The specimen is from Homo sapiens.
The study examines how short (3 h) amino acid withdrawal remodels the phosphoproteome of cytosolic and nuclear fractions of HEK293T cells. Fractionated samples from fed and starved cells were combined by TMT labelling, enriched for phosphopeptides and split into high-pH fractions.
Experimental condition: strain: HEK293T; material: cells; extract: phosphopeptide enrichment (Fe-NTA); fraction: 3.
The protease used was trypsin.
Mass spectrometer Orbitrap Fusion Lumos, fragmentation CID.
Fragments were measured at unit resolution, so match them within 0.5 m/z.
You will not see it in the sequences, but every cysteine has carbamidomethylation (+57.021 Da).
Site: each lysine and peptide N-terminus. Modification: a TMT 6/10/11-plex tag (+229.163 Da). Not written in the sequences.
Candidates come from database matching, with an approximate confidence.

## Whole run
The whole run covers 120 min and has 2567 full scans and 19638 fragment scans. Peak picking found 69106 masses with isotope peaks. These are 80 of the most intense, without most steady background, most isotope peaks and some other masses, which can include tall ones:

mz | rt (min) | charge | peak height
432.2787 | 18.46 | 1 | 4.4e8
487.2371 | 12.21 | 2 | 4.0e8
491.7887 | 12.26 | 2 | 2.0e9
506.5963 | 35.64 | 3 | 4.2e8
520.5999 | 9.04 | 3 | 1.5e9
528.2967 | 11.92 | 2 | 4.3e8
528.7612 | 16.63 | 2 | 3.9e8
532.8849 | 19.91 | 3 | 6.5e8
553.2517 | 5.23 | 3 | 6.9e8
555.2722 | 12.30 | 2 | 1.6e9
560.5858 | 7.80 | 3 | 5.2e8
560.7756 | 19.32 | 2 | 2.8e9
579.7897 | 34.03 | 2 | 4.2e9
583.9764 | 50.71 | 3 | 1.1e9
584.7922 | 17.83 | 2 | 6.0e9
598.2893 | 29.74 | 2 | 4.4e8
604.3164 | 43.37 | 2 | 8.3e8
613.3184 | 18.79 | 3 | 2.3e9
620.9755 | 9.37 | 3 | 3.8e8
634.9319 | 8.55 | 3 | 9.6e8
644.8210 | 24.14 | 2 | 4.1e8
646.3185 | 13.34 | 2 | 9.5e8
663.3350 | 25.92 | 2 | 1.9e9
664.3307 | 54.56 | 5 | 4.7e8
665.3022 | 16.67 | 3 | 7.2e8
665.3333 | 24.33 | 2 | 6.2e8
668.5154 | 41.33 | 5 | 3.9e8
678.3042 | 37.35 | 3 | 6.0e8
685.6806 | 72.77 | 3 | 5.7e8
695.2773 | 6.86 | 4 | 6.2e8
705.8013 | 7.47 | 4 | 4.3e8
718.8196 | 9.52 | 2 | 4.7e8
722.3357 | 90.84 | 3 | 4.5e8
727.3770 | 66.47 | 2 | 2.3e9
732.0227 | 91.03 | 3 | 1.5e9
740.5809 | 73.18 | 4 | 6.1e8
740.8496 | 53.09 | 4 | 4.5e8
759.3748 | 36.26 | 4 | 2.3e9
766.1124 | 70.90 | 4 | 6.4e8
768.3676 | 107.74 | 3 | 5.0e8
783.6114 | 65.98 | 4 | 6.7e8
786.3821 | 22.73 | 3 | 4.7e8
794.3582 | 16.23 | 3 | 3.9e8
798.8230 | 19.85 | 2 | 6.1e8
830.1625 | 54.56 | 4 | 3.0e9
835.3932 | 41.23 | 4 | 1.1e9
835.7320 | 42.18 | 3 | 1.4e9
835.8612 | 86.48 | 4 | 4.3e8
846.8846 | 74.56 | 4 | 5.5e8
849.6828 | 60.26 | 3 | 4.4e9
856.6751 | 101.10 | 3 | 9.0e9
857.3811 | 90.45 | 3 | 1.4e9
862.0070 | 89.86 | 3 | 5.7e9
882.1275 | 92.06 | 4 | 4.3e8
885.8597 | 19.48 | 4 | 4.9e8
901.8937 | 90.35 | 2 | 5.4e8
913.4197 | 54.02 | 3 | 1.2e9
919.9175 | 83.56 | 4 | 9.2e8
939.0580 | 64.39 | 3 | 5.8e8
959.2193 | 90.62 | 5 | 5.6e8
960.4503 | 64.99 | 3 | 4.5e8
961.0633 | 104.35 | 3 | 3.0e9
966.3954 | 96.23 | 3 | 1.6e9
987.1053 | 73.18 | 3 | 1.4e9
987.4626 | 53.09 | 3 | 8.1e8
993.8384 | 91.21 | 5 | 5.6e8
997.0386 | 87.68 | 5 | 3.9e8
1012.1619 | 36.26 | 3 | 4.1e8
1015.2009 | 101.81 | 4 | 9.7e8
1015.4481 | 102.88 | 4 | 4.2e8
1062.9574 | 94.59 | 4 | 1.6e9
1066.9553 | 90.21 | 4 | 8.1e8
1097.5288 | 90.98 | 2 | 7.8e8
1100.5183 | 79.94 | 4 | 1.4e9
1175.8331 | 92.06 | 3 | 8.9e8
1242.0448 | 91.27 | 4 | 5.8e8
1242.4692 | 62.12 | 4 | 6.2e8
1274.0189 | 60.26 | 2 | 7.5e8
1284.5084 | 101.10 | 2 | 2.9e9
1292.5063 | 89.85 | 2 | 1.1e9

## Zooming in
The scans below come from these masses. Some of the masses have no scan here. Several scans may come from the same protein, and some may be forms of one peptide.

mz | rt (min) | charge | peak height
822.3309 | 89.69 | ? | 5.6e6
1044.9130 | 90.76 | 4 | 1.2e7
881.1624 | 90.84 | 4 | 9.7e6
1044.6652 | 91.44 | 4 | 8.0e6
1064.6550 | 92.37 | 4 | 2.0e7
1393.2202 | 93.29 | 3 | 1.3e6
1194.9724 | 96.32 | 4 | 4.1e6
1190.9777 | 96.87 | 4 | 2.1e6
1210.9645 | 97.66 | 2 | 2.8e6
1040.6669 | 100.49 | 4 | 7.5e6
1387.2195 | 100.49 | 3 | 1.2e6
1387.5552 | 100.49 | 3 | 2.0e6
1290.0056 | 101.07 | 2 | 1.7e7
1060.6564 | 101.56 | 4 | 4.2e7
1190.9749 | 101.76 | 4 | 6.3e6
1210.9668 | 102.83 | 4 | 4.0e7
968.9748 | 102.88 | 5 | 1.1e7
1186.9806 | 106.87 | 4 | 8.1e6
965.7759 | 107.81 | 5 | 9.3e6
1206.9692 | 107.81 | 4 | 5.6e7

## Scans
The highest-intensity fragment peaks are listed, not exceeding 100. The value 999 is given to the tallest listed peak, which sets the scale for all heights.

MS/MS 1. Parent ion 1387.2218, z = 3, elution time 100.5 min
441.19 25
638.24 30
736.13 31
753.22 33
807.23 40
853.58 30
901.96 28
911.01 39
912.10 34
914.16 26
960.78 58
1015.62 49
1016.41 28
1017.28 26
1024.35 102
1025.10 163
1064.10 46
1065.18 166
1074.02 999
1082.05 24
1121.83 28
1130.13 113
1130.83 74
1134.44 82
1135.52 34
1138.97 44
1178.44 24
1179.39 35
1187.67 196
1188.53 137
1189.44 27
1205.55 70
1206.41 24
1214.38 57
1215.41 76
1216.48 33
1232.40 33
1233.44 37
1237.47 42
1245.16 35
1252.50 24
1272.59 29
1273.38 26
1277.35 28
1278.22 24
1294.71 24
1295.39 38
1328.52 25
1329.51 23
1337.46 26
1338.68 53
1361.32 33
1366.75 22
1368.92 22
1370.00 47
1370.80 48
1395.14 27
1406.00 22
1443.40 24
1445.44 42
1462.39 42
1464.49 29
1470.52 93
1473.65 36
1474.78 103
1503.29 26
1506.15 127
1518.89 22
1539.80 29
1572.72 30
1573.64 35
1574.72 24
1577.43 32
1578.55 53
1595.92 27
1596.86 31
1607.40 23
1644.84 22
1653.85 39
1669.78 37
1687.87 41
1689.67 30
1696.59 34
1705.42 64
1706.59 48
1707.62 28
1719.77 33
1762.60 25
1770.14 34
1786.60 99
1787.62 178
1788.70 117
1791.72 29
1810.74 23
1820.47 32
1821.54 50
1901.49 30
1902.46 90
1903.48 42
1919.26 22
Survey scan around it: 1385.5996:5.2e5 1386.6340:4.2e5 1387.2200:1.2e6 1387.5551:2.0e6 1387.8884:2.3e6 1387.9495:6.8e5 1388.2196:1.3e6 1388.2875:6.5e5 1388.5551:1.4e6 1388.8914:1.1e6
What it could be:
#1 FSEMMNNMGGDEDVDLPEVDGADDDSQDS[Phospho]DDEK (prob. 75%)
#2 FSEMMNNMGGDEDVDLPEVDGADDDS[Phospho]QDSDDEK (prob. 25%)
Too few site-determining ions to place the modification firmly.
Protein: Prostaglandin E synthase 3 (PTGES3, Q15185)
Marked peaks, assuming the first: 1024.35 y17-H3PO4^2+, 1025.10 y16^2+, 1065.18 b7-H2O or y17-NH3^2+, 1130.13 y18^2+, 1134.44 y8-H3PO4, 1135.52 y8-H3PO4 13C, 1187.67 y19^2+, 1215.41 y8-NH3, 1216.48 y8-NH3 13C, 1232.40 y8, 1328.52 b10, 1329.51 b10 13C, 1443.40 b11, 1462.39 y10, 1473.65 y25^2+, 1577.43 y11, 1607.40 y13-H3PO4, 1705.42 y13, 1706.59 y13 13C, 1786.60 b14, 1820.47 y14, 1821.54 y15-H3PO4, 1902.46 y15-NH3, 1903.48 y15-NH3 13C

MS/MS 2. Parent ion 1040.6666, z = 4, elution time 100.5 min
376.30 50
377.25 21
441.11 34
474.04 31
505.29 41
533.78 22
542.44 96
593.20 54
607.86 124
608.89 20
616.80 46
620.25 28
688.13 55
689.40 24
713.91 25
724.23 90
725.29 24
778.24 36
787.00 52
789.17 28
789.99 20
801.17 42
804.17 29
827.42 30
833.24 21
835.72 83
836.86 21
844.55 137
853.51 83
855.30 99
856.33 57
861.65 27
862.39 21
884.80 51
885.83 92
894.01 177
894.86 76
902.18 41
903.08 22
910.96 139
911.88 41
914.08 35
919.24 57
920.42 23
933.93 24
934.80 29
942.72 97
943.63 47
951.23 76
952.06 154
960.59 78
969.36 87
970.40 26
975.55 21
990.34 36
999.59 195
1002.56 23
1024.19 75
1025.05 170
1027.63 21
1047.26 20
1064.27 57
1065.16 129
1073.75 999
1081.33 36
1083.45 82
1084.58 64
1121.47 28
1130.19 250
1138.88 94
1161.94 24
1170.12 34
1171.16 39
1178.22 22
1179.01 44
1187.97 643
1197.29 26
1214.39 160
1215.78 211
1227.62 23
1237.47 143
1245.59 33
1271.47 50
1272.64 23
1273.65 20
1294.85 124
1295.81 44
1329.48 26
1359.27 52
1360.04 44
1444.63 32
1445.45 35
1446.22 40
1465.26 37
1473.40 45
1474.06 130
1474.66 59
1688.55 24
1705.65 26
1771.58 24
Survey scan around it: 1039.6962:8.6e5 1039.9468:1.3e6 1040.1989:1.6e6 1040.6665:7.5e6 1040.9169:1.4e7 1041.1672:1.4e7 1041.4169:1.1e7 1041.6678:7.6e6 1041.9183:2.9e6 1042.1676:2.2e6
What it could be:
#1 FSEMMNNMGGDEDVDLPEVDGADDDSQDS[Phospho]DDEK (prob. 85%)
#2 FSEMMNNMGGDEDVDLPEVDGADDDS[Phospho]QDSDDEK (prob. 15%)
Too few site-determining ions to place the modification firmly.
Protein: Prostaglandin E synthase 3 (PTGES3, Q15185)
Marked peaks, assuming the first: 376.30 y1, 505.29 y2, 542.44 b7^2+, 593.20 b3, 607.86 b8^2+ or y8-H2O^2+, 620.25 y3, 724.23 b4, 725.29 b4 13C, 853.51 y13^2+, 855.30 b5, 856.33 b5 13C, 894.01 b14^2+, 902.18 y5, 903.08 y5 13C, 910.96 y14^2+, 919.24 y6-H3PO4, 920.42 y6-H3PO4 13C, 969.36 b6, 970.40 b6 13C, 1025.05 y16^2+, 1047.26 y7-H3PO4, 1073.75 y17^2+, 1083.45 b7, 1084.58 b7 13C, 1130.19 y18^2+, 1138.88 y19-H3PO4^2+, 1214.39 b8, 1237.47 y20^2+, 1245.59 y21-H3PO4^2+, 1271.47 b9, 1272.64 b9 13C, 1294.85 y21^2+, 1329.48 y9-H2O, 1474.06 y25^2+, 1688.55 y13-NH3, 1705.65 y13

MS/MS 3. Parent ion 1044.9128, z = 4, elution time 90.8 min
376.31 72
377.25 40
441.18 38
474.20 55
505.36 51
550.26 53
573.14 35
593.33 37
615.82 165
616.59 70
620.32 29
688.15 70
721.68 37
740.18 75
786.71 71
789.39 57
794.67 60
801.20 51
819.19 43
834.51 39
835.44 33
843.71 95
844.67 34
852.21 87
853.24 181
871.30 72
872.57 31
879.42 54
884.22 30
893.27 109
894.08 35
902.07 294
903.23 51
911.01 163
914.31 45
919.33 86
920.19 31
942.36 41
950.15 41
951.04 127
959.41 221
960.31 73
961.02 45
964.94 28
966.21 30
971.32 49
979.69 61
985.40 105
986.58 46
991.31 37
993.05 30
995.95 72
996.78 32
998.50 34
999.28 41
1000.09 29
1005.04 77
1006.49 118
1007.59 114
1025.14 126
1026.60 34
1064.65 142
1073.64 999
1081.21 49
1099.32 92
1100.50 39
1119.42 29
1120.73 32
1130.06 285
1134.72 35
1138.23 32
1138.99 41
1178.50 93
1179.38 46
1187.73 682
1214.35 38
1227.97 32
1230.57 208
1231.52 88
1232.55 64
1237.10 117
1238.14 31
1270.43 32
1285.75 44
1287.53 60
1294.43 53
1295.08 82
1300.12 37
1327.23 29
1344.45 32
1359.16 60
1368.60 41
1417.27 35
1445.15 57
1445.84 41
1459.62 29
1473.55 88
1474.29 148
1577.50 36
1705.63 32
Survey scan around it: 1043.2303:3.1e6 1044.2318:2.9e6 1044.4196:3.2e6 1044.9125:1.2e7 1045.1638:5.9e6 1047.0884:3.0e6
What it could be:
#1 FSEM[Oxidation]MNNMGGDEDVDLPEVDGADDDSQDS[Phospho]DDEK as its M+1 isotope (prob. 70%)
#2 FSEMM[Oxidation]NNMGGDEDVDLPEVDGADDDSQDS[Phospho]DDEK as its M+1 isotope (prob. 25%)
Too few site-determining ions to place the modification firmly.
Protein: Prostaglandin E synthase 3 (PTGES3, Q15185)
Marked peaks, assuming the first: 376.31 y1, 505.36 y2, 593.33 b3, 615.82 b8^2+, 620.32 y3, 852.21 b13^2+, 853.24 b5-H2O or y13^2+, 871.30 b5, 902.07 y5 or b14^2+, 911.01 y14^2+, 919.33 y6-H3PO4, 920.19 y6-H3PO4 13C, 959.41 b15^2+, 985.40 b6, 986.58 b6 13C, 999.28 y6-H2O, 1000.09 y6-H2O 13C, 1025.14 y16^2+, 1064.65 b17^2+ or y17-H2O^2+, 1073.64 y17^2+, 1099.32 b7, 1100.50 b7 13C, 1130.06 y18^2+, 1178.50 b19^2+ or y19-H2O^2+, 1187.73 y19^2+, 1214.35 y8-H2O, 1230.57 b8, 1231.52 b8 13C, 1237.10 y20^2+, 1270.43 b9-NH3, 1287.53 b9, 1294.43 y21^2+, 1344.45 b10, 1359.16 y22^2+, 1445.15 y24^2+, 1459.62 b11, 1473.55 y25^2+, 1577.50 y11, 1705.63 y13

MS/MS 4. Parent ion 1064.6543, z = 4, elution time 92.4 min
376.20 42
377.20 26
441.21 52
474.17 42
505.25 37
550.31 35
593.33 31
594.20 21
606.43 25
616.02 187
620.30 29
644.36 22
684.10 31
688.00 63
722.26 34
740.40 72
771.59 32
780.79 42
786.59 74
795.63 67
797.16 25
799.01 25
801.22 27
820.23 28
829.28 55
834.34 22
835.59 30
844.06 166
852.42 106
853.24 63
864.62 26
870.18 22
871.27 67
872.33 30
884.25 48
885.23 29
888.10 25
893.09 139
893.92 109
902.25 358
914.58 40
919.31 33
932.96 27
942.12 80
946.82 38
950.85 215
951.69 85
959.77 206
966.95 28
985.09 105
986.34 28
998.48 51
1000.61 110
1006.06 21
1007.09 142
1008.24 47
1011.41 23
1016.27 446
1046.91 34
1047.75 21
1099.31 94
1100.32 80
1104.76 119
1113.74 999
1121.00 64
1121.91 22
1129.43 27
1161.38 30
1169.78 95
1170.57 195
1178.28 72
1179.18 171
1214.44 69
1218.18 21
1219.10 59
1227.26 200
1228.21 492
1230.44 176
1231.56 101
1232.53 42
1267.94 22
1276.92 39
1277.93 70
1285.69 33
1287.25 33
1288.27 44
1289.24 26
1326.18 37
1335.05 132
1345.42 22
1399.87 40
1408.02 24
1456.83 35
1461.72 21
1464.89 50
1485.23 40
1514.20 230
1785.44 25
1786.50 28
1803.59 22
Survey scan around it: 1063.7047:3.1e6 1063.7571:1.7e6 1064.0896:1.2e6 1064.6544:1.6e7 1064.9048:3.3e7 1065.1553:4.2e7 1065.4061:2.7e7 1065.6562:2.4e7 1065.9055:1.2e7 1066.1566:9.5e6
Compared with scan 2, this peptide measures about 95.95 Da heavier. Recurring here: scan 2's b3, y1, y2, y3 and y5.
What it could be:
#1 FSEM[Oxidation]MNNMGGDEDVDLPEVDGADDDS[Phospho]QDS[Phospho]DDEK (prob. 90%)
#2 FSEMM[Oxidation]NNMGGDEDVDLPEVDGADDDS[Phospho]QDS[Phospho]DDEK (prob. 10%)
Too few site-determining ions to place the modification firmly.
Protein: Prostaglandin E synthase 3 (PTGES3, Q15185)
Marked peaks, assuming the first: 376.20 y1, 505.25 y2, 593.33 b3, 620.30 y3, 722.26 b4-H2O, 740.40 b4, 844.06 y13-H3PO4^2+, 852.42 b13^2+, 871.27 b5, 872.33 b5 13C, 893.09 y13^2+, 902.25 y5, 919.31 y6-H3PO4, 950.85 y14^2+, 985.09 b6, 1000.61 y15^2+, 1007.09 b16-H2O^2+, 1016.27 b16^2+, 1099.31 b7, 1100.32 b7 13C, 1104.76 y17-NH3^2+ or y17-H2O^2+, 1113.74 y17^2+, 1121.00 y18-H3PO4^2+, 1169.78 y18^2+, 1214.44 y8-H3PO4, 1227.26 y19^2+ or b20-H2O^2+, 1228.21 y20-H3PO4^2+, 1230.44 b8, 1231.56 b8 13C, 1276.92 y20^2+, 1785.44 y13, 1786.50 y13 13C

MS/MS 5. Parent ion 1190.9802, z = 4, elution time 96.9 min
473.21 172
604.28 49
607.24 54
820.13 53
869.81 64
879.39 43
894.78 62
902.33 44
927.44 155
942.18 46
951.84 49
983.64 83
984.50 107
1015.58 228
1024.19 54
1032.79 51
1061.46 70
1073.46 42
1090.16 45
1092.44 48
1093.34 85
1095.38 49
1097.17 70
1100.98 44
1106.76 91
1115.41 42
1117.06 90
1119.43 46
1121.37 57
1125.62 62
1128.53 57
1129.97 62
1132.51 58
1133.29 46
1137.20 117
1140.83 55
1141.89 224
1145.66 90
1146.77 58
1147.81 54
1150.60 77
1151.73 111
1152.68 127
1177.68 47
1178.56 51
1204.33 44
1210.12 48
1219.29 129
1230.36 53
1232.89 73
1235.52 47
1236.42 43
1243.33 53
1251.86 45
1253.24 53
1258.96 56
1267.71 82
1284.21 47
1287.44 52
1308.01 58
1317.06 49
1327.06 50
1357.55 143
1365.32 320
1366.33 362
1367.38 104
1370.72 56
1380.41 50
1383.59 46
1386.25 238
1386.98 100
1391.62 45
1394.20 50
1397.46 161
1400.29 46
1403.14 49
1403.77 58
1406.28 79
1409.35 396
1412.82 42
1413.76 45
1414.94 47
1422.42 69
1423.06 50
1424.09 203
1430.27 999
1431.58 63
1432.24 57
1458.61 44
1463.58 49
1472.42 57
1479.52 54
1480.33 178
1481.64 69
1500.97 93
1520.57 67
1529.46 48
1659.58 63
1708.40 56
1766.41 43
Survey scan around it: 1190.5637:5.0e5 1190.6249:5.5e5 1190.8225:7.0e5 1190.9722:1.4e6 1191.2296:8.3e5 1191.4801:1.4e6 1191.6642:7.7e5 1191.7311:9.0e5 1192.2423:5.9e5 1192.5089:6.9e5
What it could be:
#1 FSEMM[Oxidation]NNMGGDEDVDLPEVDGADDDSQDS[Phospho]DDEKMPDLE (prob. 30%)
#2 FSEM[Oxidation]MNNMGGDEDVDLPEVDGADDDSQDS[Phospho]DDEKMPDLE (prob. 25%)
#3 FSEM[Oxidation]MNNMGGDEDVDLPEVDGADDDS[Phospho]QDSDDEKMPDLE (prob. 20%)
#4 FSEMMNNM[Oxidation]GGDEDVDLPEVDGADDDSQDS[Phospho]DDEKMPDLE (prob. 10%)
Too few site-determining ions to place the modification firmly.
Protein: Prostaglandin E synthase 3 (PTGES3, Q15185)
Marked peaks, assuming the first: 473.21 y4, 604.28 y5, 1253.24 y20^2+, 1287.44 b9, 1317.06 y22-H3PO4^2+, 1366.33 y22^2+, 1480.33 y24^2+, 1766.41 y30^2+

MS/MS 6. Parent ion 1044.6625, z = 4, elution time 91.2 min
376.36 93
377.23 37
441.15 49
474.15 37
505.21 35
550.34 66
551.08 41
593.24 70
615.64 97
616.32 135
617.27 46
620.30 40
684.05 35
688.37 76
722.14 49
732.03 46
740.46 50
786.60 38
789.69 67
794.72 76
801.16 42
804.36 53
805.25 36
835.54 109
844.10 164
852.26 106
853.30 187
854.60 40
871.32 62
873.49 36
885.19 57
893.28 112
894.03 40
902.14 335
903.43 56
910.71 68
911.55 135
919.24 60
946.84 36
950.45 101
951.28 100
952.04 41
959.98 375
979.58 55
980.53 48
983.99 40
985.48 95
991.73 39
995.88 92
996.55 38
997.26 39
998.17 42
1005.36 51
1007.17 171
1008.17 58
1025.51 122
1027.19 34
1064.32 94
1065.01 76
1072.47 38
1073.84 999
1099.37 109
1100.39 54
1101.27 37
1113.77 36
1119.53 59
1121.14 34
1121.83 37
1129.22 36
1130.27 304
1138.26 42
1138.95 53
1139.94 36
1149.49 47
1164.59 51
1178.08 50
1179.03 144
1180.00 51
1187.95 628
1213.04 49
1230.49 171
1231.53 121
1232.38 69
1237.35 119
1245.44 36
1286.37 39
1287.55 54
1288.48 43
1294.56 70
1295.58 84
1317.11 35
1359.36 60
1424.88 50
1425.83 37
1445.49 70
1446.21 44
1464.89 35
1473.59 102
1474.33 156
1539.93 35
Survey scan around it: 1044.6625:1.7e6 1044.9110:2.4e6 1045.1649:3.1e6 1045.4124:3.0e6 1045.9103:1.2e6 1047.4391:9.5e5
Relative to scan 4, this peptide measures about 79.97 Da lighter. The peaks in common include that scan's b6, b7, b8, b13^2+, y1, y2, y3 and y5. Moved by the same mass, divided by the ion's charge: that scan's y17^2+ to 1073.84, y18^2+ to 1130.27, y20^2+ to 1237.35.
What it could be:
#1 FSEM[Oxidation]MNNMGGDEDVDLPEVDGADDDSQDS[Phospho]DDEK (prob. 70%)
#2 FSEMM[Oxidation]NNMGGDEDVDLPEVDGADDDSQDS[Phospho]DDEK (prob. 20%)
#3 FSEM[Oxidation]MNNMGGDEDVDLPEVDGADDDS[Phospho]QDSDDEK (prob. 10%)
Too few site-determining ions to place the modification firmly.
Protein: Prostaglandin E synthase 3 (PTGES3, Q15185)
Marked peaks, assuming the first: 376.36 y1, 505.21 y2, 593.24 b3, 620.30 y3, 852.26 b13^2+, 853.30 b5-H2O or y13^2+, 871.32 b5, 902.14 y5, 911.55 y15-H3PO4^2+, 919.24 y6-H3PO4, 985.48 b6, 1007.17 b16-H2O^2+, 1064.32 b17^2+ or y17-H2O^2+, 1073.84 y17^2+, 1099.37 b7, 1100.39 b7 13C, 1130.27 y18^2+, 1187.95 y19^2+ or y20-H3PO4^2+, 1230.49 b8, 1231.53 b8 13C, 1237.35 y20^2+, 1245.44 y21-H3PO4^2+, 1287.55 b9, 1288.48 b9 13C, 1294.56 y21^2+, 1473.59 y25^2+

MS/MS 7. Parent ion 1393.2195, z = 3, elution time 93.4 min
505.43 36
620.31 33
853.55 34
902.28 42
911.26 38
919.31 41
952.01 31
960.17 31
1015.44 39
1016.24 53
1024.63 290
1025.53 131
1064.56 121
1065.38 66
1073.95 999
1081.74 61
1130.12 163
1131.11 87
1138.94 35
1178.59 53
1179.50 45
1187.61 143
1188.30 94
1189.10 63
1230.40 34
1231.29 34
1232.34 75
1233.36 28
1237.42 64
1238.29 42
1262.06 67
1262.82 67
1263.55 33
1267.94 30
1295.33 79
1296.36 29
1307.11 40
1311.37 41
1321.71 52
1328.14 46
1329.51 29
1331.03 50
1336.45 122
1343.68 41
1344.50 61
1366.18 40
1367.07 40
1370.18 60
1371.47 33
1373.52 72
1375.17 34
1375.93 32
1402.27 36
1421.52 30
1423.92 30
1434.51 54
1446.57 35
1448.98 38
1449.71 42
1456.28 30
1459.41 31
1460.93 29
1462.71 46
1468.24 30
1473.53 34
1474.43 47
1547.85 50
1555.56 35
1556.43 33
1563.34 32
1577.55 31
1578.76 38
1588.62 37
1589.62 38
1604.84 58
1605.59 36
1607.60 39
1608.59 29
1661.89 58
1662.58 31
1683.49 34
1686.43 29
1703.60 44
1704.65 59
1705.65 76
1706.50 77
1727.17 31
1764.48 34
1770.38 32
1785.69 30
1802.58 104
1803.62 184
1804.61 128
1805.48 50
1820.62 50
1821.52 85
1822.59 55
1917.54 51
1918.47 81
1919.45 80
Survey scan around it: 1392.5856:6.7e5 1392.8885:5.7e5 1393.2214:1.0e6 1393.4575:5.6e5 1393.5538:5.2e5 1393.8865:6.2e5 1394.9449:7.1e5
What it could be:
#1 FSEMMNNM[Oxidation]GGDEDVDLPEVDGADDDSQDS[Phospho]DDEK as its M+2 isotope (prob. 35%)
#2 FSEMM[Oxidation]NNMGGDEDVDLPEVDGADDDS[Phospho]QDSDDEK as its M+2 isotope (prob. 25%)
#3 FSEM[Oxidation]MNNMGGDEDVDLPEVDGADDDS[Phospho]QDSDDEK as its M+2 isotope (prob. 25%)
#4 FSEMMNNM[Oxidation]GGDEDVDLPEVDGADDDS[Phospho]QDSDDEK as its M+2 isotope (prob. 15%)
Too few site-determining ions to place the modification firmly.
Protein: Prostaglandin E synthase 3 (PTGES3, Q15185)
Marked peaks, assuming the first: 620.31 y3, 902.28 y5, 919.31 y6-H3PO4, 1024.63 y16^2+ or y17-H3PO4^2+, 1064.56 b17^2+ or y17-H2O^2+, 1130.12 y18^2+, 1187.61 y19^2+, 1188.30 y20-H3PO4^2+, 1230.40 b8, 1232.34 y8, 1233.36 y8 13C, 1344.50 b10, 1459.41 b11, 1473.53 y25^2+, 1577.55 y11, 1588.62 b12, 1589.62 b12 13C, 1607.60 y13-H3PO4, 1608.59 y13-H3PO4 13C, 1703.60 b13, 1705.65 y13, 1706.50 y13 13C, 1802.58 b14, 1803.62 y14-NH3, 1804.61 y14-NH3 13C, 1820.62 y14, 1821.52 y15-H3PO4, 1822.59 y15-H3PO4 13C, 1917.54 b15

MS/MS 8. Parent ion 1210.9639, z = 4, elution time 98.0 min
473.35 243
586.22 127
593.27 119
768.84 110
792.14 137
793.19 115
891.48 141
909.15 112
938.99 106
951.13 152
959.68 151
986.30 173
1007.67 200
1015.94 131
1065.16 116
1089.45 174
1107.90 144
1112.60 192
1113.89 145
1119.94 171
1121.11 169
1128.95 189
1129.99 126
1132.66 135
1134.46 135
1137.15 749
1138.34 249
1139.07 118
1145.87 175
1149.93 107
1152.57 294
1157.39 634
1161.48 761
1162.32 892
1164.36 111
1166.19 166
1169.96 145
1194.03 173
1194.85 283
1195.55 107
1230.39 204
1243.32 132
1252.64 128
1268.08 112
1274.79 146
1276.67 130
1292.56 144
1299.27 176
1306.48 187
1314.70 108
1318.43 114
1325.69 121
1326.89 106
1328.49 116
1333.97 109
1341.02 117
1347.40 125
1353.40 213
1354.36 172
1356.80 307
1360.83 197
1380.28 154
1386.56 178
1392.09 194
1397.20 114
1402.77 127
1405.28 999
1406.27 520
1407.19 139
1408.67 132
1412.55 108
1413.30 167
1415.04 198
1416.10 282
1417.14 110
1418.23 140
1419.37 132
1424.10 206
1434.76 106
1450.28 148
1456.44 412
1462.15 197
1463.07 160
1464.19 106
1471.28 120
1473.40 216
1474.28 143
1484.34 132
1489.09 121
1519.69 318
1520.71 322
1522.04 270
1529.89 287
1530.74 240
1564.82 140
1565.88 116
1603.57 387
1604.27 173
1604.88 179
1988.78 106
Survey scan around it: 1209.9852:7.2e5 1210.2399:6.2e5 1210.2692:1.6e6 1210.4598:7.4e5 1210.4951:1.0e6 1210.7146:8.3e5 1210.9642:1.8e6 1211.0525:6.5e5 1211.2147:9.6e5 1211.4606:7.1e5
What it could be:
#1 FSEMM[Oxidation]NNMGGDEDVDLPEVDGADDDS[Phospho]QDS[Phospho]DDEKMPDLE (prob. 35%)
#2 FSEM[Oxidation]MNNMGGDEDVDLPEVDGADDDS[Phospho]QDS[Phospho]DDEKMPDLE (prob. 30%)
#3 FSEMMNNM[Oxidation]GGDEDVDLPEVDGADDDS[Phospho]QDS[Phospho]DDEKMPDLE (prob. 15%)
#4 FSEMMNNMGGDEDVDLPEVDGADDDS[Phospho]QDS[Phospho]DDEKM[Oxidation]PDLE (prob. 10%)
Too few site-determining ions to place the modification firmly.
Protein: Prostaglandin E synthase 3 (PTGES3, Q15185)
Marked peaks, assuming the first: 473.35 y4, 586.22 y5-H2O, 593.27 b3, 1137.15 y18-H3PO4^2+, 1157.39 y17^2+, 1230.39 b8, 1415.04 b24^2+, 1471.28 y24-H3PO4^2+, 1519.69 y24^2+

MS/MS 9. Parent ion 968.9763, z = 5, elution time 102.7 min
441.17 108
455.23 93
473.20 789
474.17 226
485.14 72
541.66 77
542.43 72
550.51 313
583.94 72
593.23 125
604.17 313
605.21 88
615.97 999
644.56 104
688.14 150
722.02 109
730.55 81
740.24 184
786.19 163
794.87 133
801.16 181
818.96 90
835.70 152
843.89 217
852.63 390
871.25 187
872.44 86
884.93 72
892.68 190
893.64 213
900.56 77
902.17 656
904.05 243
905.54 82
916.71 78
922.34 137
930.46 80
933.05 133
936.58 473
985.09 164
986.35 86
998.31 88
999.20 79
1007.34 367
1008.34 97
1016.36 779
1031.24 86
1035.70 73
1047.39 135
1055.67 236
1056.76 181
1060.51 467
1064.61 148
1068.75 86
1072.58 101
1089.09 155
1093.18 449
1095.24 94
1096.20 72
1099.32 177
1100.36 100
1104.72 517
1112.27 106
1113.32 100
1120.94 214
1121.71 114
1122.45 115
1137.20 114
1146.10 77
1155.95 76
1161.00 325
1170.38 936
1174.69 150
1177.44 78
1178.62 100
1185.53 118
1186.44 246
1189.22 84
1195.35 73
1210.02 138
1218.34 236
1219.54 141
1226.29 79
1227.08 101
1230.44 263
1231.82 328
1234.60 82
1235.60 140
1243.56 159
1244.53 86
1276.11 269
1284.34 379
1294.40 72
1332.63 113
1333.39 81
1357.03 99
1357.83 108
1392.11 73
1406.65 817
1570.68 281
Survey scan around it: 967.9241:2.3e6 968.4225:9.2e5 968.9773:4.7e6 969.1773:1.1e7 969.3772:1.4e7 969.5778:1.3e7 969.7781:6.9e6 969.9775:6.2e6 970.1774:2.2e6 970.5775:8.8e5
Relative to scan 4, this peptide measures about 585.26 Da heavier. Shared peaks include scan 4's b3, b4, b5, b7 and b8. Moved by the same mass, divided by the ion's charge: that scan's y14^2+ to 1243.56 (y19^2+ here).
What it could be:
#1 FSEM[Oxidation]MNNMGGDEDVDLPEVDGADDDS[Phospho]QDS[Phospho]DDEKMPDLE (prob. 80%)
#2 FSEMM[Oxidation]NNMGGDEDVDLPEVDGADDDS[Phospho]QDS[Phospho]DDEKMPDLE (prob. 10%)
Too few site-determining ions to place the modification firmly.
Protein: Prostaglandin E synthase 3 (PTGES3, Q15185)
Marked peaks, assuming the first: 455.23 y4-H2O, 473.20 y4, 474.17 y4 13C, 593.23 b3, 604.17 y5, 605.21 y5 13C, 740.24 b4, 871.25 b5, 872.44 b5 13C, 900.56 y13-H3PO4^2+, 1064.61 y15^2+ or b17^2+, 1099.32 b7, 1100.36 b7 13C, 1178.62 b19^2+, 1227.08 b20-H2O^2+, 1230.44 b8, 1243.56 y19^2+, 1357.83 b23^2+ or y21^2+

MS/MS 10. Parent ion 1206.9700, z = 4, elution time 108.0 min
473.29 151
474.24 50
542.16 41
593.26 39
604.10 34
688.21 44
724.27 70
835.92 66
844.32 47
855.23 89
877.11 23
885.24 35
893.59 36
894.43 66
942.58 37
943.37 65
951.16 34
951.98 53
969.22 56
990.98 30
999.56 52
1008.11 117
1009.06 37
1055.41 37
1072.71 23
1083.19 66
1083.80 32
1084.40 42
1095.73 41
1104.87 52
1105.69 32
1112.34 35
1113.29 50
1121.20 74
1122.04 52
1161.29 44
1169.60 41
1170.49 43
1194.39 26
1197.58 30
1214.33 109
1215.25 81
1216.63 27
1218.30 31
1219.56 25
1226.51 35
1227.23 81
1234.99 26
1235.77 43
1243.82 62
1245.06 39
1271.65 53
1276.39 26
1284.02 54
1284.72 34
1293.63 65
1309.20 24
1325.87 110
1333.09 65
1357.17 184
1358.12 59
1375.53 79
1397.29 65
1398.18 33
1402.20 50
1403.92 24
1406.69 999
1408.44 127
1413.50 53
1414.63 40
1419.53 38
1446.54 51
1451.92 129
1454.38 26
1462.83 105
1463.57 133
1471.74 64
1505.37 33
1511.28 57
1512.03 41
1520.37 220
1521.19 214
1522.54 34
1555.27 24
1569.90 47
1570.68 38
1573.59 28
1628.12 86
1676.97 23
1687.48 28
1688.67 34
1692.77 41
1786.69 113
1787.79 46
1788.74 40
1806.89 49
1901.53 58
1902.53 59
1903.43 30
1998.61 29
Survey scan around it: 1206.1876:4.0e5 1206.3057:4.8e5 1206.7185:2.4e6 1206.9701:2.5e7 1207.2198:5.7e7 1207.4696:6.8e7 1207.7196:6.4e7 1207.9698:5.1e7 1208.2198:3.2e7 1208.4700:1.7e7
Against scan 2, the neutral mass is about 665.21 Da heavier. The peaks in common include that scan's b3, b4, b5, b6 and b8. Shifted by that mass, divided by the ion's charge: that scan's y18^2+ to 1462.83 (y23^2+ here).
What it could be:
#1 FSEMMNNMGGDEDVDLPEVDGADDDS[Phospho]QDS[Phospho]DDEKMPDLE (prob. 90%)
Protein: Prostaglandin E synthase 3 (PTGES3, Q15185)
Marked peaks: 473.29 y4, 474.24 y4 13C, 593.26 b3, 604.10 y5, 724.27 b4, 855.23 b5, 943.37 y6-H2O, 969.22 b6, 1008.11 b16^2+, 1194.39 y19-H3PO4^2+, 1214.33 b8, 1215.25 b8 13C, 1357.17 y22-H3PO4^2+ or y21^2+, 1413.50 y23-H3PO4^2+, 1462.83 y23^2+, 1520.37 y24^2+ or y25-H3PO4^2+, 1687.48 b13, 1688.67 b13 13C, 1786.69 b14, 1787.79 b14 13C, 1901.53 b15, 1902.53 b15 13C

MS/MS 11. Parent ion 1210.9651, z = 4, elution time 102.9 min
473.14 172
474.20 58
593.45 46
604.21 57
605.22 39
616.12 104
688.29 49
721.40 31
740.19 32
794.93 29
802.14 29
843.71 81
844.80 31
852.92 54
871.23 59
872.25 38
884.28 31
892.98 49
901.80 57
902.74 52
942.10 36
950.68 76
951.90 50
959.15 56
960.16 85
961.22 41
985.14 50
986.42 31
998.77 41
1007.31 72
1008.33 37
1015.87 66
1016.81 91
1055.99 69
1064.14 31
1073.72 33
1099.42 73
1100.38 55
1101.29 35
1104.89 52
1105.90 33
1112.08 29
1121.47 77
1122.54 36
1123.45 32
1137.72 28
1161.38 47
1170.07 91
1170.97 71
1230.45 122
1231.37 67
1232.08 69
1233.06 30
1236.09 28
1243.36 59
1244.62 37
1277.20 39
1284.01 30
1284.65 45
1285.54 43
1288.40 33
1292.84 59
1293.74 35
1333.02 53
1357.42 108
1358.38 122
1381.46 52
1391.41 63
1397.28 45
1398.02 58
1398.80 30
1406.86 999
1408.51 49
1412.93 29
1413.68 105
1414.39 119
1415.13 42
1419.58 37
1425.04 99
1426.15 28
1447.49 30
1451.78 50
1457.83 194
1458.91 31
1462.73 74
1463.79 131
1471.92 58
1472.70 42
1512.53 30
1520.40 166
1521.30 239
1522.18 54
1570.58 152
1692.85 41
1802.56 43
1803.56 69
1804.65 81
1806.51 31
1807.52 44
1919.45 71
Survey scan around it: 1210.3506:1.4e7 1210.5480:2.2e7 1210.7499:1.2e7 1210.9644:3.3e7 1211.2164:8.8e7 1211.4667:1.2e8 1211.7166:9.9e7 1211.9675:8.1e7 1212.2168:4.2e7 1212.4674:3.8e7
Relative to scan 10, the neutral mass is about 15.98 Da heavier. Recurring here: that scan's b3, y4, y5 and y23^2+. Moved by the same mass: scan 10's b4 to 740.19, b5 to 871.23, b8 to 1230.45, b14 to 1802.56.
What it could be:
#1 FSEM[Oxidation]MNNMGGDEDVDLPEVDGADDDS[Phospho]QDS[Phospho]DDEKMPDLE (prob. 70%)
#2 FSEMM[Oxidation]NNMGGDEDVDLPEVDGADDDS[Phospho]QDS[Phospho]DDEKMPDLE (prob. 20%)
Too few site-determining ions to place the modification firmly.
Protein: Prostaglandin E synthase 3 (PTGES3, Q15185)
Marked peaks, assuming the first: 473.14 y4, 474.20 y4 13C, 593.45 b3, 604.21 y5, 740.19 b4, 871.23 b5, 872.25 b5 13C, 1099.42 b7, 1100.38 b7 13C, 1230.45 b8, 1231.37 b8 13C, 1243.36 y19^2+, 1357.42 y21^2+ or b23^2+, 1406.86 b24-NH3^2+, 1413.68 y23-H3PO4^2+, 1462.73 y23^2+, 1463.79 b25-H2O^2+, 1520.40 y24^2+ or y25-H3PO4^2+, 1570.58 b12-H2O, 1802.56 b14

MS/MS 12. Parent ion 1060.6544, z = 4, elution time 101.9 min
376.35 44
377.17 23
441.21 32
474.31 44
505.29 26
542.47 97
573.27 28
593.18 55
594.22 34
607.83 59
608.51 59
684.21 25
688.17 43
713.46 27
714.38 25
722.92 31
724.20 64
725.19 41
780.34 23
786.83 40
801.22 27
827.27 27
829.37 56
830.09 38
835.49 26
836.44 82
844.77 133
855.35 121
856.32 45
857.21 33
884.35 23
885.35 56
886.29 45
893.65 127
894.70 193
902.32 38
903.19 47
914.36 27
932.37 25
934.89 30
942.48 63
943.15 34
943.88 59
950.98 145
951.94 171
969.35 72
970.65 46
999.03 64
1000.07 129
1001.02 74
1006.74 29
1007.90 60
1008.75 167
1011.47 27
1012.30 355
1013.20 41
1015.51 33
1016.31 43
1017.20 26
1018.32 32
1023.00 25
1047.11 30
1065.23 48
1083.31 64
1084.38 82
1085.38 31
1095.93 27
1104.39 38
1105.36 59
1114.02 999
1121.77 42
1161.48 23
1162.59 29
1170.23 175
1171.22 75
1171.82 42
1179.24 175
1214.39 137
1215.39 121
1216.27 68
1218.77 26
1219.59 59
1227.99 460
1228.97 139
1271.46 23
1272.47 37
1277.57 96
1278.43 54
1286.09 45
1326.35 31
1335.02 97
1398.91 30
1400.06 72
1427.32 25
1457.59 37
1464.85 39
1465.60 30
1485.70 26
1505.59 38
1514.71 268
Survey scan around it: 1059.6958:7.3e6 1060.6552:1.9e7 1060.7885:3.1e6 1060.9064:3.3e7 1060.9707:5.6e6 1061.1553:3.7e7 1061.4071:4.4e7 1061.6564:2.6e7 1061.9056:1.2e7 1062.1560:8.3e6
Compared with scan 2, this peptide measures about 79.95 Da heavier. Shared peaks include scan 2's b3, b5, b6, b7^2+, b9, y1, y2 and y5. Moved by the same mass, divided by the ion's charge: that scan's y13^2+ to 893.65, y14^2+ to 950.98, y18^2+ to 1170.23.
What it could be:
#1 FSEMMNNMGGDEDVDLPEVDGADDDS[Phospho]QDS[Phospho]DDEK (prob. 99%)
Protein: Prostaglandin E synthase 3 (PTGES3, Q15185)
Marked peaks: 376.35 y1, 505.29 y2, 542.47 b7^2+, 593.18 b3, 844.77 y13-H3PO4^2+ or b13^2+, 855.35 b5, 856.32 b5 13C, 893.65 y13^2+, 902.32 y5, 950.98 y14^2+, 969.35 b6, 1170.23 y18^2+, 1214.39 b8 or y8-H3PO4, 1271.46 b9

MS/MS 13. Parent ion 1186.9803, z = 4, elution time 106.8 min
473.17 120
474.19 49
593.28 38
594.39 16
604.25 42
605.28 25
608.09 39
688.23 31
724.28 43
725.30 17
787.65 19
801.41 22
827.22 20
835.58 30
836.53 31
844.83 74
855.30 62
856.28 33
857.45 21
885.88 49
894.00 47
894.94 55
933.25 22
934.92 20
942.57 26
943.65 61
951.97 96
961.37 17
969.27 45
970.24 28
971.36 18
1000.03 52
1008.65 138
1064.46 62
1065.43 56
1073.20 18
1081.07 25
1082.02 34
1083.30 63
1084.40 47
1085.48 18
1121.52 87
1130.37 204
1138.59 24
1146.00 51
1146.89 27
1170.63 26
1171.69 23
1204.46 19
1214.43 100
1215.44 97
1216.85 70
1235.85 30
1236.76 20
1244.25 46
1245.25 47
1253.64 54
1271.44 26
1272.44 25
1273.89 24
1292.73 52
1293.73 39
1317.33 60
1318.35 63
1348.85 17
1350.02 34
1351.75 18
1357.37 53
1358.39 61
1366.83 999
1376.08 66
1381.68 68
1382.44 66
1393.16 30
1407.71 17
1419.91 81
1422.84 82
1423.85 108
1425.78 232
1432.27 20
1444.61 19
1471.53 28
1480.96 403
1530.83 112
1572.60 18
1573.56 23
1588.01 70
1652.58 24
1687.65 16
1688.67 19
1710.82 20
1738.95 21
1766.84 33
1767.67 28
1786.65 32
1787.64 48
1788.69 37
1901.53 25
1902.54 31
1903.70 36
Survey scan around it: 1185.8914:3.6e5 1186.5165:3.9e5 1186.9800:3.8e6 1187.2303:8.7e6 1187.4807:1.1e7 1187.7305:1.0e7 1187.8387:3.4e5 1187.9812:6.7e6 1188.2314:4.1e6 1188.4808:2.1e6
Relative to scan 10, the neutral mass is about 79.96 Da lighter. Recurring here: scan 10's b4, b5, b6, b8, b14, b15, y4 and y5. Moved by the same mass, divided by the ion's charge: that scan's y23^2+ to 1422.84.
What it could be:
#1 FSEMMNNMGGDEDVDLPEVDGADDDS[Phospho]QDSDDEKMPDLE (prob. 70%)
#2 FSEMMNNMGGDEDVDLPEVDGADDDSQDS[Phospho]DDEKMPDLE (prob. 25%)
Too few site-determining ions to place the modification firmly.
Protein: Prostaglandin E synthase 3 (PTGES3, Q15185)
Marked peaks, assuming the first: 473.17 y4, 474.19 y4 13C, 593.28 b3, 594.39 b3 13C, 604.25 y5, 724.28 b4, 725.30 b4 13C, 855.30 b5, 856.28 b5 13C, 969.27 b6, 970.24 b6 13C, 1083.30 b7, 1084.40 b7 13C, 1170.63 b19^2+, 1214.43 b8, 1215.44 b8 13C, 1271.44 b9, 1272.44 b9 13C, 1422.84 y23^2+, 1480.96 y25-H3PO4^2+, 1572.60 b12, 1786.65 b14, 1901.53 b15, 1902.54 b15 13C

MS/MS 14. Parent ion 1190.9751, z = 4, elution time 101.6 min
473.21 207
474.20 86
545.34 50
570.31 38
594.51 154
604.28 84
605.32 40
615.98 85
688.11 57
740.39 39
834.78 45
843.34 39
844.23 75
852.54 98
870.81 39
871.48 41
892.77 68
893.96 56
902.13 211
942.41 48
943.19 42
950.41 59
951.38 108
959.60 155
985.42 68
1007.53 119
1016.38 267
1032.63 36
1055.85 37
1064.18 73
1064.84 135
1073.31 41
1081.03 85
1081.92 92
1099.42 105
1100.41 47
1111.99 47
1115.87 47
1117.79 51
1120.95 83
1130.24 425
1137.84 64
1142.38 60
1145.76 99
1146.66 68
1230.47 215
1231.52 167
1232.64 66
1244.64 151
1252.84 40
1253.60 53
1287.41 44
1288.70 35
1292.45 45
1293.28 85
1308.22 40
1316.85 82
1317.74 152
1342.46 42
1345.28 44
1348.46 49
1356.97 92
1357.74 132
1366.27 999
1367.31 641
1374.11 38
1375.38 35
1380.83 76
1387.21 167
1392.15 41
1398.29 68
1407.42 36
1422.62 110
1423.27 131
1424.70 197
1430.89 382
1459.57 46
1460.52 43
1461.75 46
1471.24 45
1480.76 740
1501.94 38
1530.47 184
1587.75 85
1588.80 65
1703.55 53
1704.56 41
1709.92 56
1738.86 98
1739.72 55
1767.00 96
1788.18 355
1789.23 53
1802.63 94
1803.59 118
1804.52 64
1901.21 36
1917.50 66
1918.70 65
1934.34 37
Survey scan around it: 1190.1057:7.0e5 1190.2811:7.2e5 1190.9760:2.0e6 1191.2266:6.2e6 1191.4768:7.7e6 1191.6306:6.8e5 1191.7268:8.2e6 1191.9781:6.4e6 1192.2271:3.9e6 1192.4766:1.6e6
What it could be:
#1 FSEM[Oxidation]MNNMGGDEDVDLPEVDGADDDS[Phospho]QDSDDEKMPDLE (prob. 45%)
#2 FSEM[Oxidation]MNNMGGDEDVDLPEVDGADDDSQDS[Phospho]DDEKMPDLE (prob. 45%)
#3 FSEMM[Oxidation]NNMGGDEDVDLPEVDGADDDS[Phospho]QDSDDEKMPDLE (prob. 10%)
Too few site-determining ions to place the modification firmly.
Protein: Prostaglandin E synthase 3 (PTGES3, Q15185)
Marked peaks, assuming the first: 473.21 y4, 474.20 y4 13C, 604.28 y5, 605.32 y5 13C, 615.98 b8^2+, 740.39 b4, 852.54 b13^2+, 871.48 b5, 902.13 b14^2+, 959.60 b15^2+, 985.42 b6, 1081.92 y16^2+, 1099.42 b7, 1100.41 b7 13C, 1230.47 b8, 1231.52 b8 13C, 1287.41 b9, 1317.74 y21^2+, 1357.74 b23^2+, 1366.27 y22^2+, 1422.62 y23^2+, 1459.57 b11, 1460.52 b11 13C, 1703.55 b13, 1704.56 b13 13C, 1802.63 b14, 1803.59 b14 13C

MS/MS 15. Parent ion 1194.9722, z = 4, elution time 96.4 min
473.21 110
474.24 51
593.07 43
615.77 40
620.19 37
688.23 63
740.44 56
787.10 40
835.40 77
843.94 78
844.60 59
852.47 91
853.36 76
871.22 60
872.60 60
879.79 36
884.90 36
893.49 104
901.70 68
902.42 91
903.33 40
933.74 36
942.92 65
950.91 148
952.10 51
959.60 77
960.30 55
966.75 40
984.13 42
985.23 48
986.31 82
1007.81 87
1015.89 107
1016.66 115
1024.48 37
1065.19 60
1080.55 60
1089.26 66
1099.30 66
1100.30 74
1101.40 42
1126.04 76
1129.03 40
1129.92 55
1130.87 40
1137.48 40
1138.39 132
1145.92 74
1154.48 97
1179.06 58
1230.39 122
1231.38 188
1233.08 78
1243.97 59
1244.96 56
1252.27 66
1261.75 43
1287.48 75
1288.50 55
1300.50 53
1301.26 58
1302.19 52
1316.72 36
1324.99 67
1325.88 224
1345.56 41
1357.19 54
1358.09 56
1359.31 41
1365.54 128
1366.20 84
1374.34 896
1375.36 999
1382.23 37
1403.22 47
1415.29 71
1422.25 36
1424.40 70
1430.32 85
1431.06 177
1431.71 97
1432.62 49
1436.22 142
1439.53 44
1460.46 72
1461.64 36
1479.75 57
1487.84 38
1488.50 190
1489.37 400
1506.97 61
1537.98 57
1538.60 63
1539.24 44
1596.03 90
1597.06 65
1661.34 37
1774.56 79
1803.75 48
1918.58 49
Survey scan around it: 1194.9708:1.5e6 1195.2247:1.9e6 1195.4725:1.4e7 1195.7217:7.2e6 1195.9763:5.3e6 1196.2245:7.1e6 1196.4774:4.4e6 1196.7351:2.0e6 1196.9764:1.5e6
Compared with scan 4, the neutral mass is about 521.27 Da heavier. Recurring here: scan 4's b4, b8, b13^2+ and b16^2+. Shifted by that mass, divided by the ion's charge: scan 4's y17^2+ to 1374.34 (y22^2+ here).
What it could be:
#1 FSEM[Oxidation]MNNMGGDEDVDLPEVDGADDDS[Phospho]QDSDDEKM[Oxidation]PDLE (prob. 60%)
#2 FSEM[Oxidation]MNNMGGDEDVDLPEVDGADDDSQDS[Phospho]DDEKM[Oxidation]PDLE (prob. 15%)
#3 FSEMM[Oxidation]NNMGGDEDVDLPEVDGADDDS[Phospho]QDSDDEKM[Oxidation]PDLE (prob. 10%)
Too few site-determining ions to place the modification firmly.
Protein: Prostaglandin E synthase 3 (PTGES3, Q15185)
Marked peaks, assuming the first: 473.21 y4, 620.19 y5, 740.44 b4, 852.47 b13^2+, 1015.89 b16^2+, 1230.39 b8, 1287.48 b9, 1288.50 b9 13C, 1325.88 y21^2+, 1374.34 y22^2+, 1431.06 y23^2+, 1431.71 a11, 1488.50 y24^2+ or y25-H3PO4^2+, 1538.60 y11

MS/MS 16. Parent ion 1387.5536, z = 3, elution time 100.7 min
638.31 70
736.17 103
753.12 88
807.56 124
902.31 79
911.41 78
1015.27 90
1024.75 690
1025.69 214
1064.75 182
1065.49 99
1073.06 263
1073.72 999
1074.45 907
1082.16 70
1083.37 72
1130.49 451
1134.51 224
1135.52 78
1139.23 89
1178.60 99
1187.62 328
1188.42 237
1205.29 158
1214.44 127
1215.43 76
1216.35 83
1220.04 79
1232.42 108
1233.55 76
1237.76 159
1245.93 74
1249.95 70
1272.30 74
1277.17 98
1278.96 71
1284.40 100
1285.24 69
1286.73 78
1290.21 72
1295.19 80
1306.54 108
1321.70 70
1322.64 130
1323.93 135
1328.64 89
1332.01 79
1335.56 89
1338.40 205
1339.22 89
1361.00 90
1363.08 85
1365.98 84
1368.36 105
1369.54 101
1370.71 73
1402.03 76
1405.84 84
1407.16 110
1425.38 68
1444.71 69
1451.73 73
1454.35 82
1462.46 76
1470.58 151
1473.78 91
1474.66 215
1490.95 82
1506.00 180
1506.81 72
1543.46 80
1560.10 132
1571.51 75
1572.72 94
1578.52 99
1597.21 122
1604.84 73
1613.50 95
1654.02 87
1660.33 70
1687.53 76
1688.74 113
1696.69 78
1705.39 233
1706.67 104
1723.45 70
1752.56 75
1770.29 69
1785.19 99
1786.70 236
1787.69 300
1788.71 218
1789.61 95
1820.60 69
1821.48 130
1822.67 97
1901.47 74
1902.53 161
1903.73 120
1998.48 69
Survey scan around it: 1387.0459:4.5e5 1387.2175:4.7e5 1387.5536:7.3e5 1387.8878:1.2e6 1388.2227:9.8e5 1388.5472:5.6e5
What it could be:
#1 FSEMMNNMGGDEDVDLPEVDGADDDSQDS[Phospho]DDEK as its M+1 isotope (prob. 55%)
#2 FSEMMNNMGGDEDVDLPEVDGADDDS[Phospho]QDSDDEK as its M+1 isotope (prob. 40%)
Too few site-determining ions to place the modification firmly.
Protein: Prostaglandin E synthase 3 (PTGES3, Q15185)
Marked peaks, assuming the first: 902.31 y5, 1024.75 y16^2+, 1065.49 b7-H2O, 1073.72 y17^2+, 1083.37 b7, 1134.51 y8-H3PO4, 1135.52 y8-H3PO4 13C, 1178.60 y19-H2O^2+, 1187.62 y19^2+, 1214.44 b8 or y8-H2O, 1232.42 y8, 1233.55 y8 13C, 1328.64 b10, 1407.16 b24^2+, 1462.46 y10, 1473.78 y25^2+, 1572.72 b12, 1705.39 y13, 1786.70 b14, 1787.69 b14 13C, 1820.60 y14

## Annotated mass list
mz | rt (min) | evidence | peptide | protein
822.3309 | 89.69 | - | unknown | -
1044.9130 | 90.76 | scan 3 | FSEM[Oxidation]MNNMGGDEDVDLPEVDGADDDSQDS[Phospho]DDEK as its M+1 isotope (site uncertain) | PTGES3
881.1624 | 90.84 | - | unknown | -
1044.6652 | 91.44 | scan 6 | FSEM[Oxidation]MNNMGGDEDVDLPEVDGADDDSQDS[Phospho]DDEK (site uncertain) | PTGES3
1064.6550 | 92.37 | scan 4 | FSEM[Oxidation]MNNMGGDEDVDLPEVDGADDDS[Phospho]QDS[Phospho]DDEK (site uncertain) | PTGES3
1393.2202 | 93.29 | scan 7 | FSEMMNNM[Oxidation]GGDEDVDLPEVDGADDDSQDS[Phospho]DDEK as its M+2 isotope (site uncertain) | PTGES3
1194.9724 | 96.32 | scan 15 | FSEM[Oxidation]MNNMGGDEDVDLPEVDGADDDS[Phospho]QDSDDEKM[Oxidation]PDLE (site uncertain) | PTGES3
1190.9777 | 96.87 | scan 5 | FSEMM[Oxidation]NNMGGDEDVDLPEVDGADDDSQDS[Phospho]DDEKMPDLE (site uncertain) | PTGES3
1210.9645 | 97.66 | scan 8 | FSEMM[Oxidation]NNMGGDEDVDLPEVDGADDDS[Phospho]QDS[Phospho]DDEKMPDLE (site uncertain) | PTGES3
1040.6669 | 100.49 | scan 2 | FSEMMNNMGGDEDVDLPEVDGADDDSQDS[Phospho]DDEK (site uncertain) | PTGES3
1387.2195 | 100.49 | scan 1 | FSEMMNNMGGDEDVDLPEVDGADDDSQDS[Phospho]DDEK (site uncertain) | PTGES3
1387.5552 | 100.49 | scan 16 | FSEMMNNMGGDEDVDLPEVDGADDDSQDS[Phospho]DDEK as its M+1 isotope (site uncertain) | PTGES3
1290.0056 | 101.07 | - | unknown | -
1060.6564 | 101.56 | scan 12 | FSEMMNNMGGDEDVDLPEVDGADDDS[Phospho]QDS[Phospho]DDEK | PTGES3
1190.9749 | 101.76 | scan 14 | FSEM[Oxidation]MNNMGGDEDVDLPEVDGADDDS[Phospho]QDSDDEKMPDLE (site uncertain) | PTGES3
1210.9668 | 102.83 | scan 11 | FSEM[Oxidation]MNNMGGDEDVDLPEVDGADDDS[Phospho]QDS[Phospho]DDEKMPDLE (site uncertain) | PTGES3
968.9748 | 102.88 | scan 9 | FSEM[Oxidation]MNNMGGDEDVDLPEVDGADDDS[Phospho]QDS[Phospho]DDEKMPDLE (site uncertain) | PTGES3
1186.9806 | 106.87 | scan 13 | FSEMMNNMGGDEDVDLPEVDGADDDS[Phospho]QDSDDEKMPDLE (site uncertain) | PTGES3
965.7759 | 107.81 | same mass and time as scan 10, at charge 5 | FSEMMNNMGGDEDVDLPEVDGADDDS[Phospho]QDS[Phospho]DDEKMPDLE | PTGES3
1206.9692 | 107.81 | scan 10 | FSEMMNNMGGDEDVDLPEVDGADDDS[Phospho]QDS[Phospho]DDEKMPDLE | PTGES3

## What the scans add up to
- Scans 1, 2, 3, 4, 5, 6, 7, 8, 9, 10, 11, 12, 13, 14, 15 and 16: 2 peptides of Prostaglandin E synthase 3 (PTGES3, Q15185). These scans cover residues 123-160 of its 160 residues.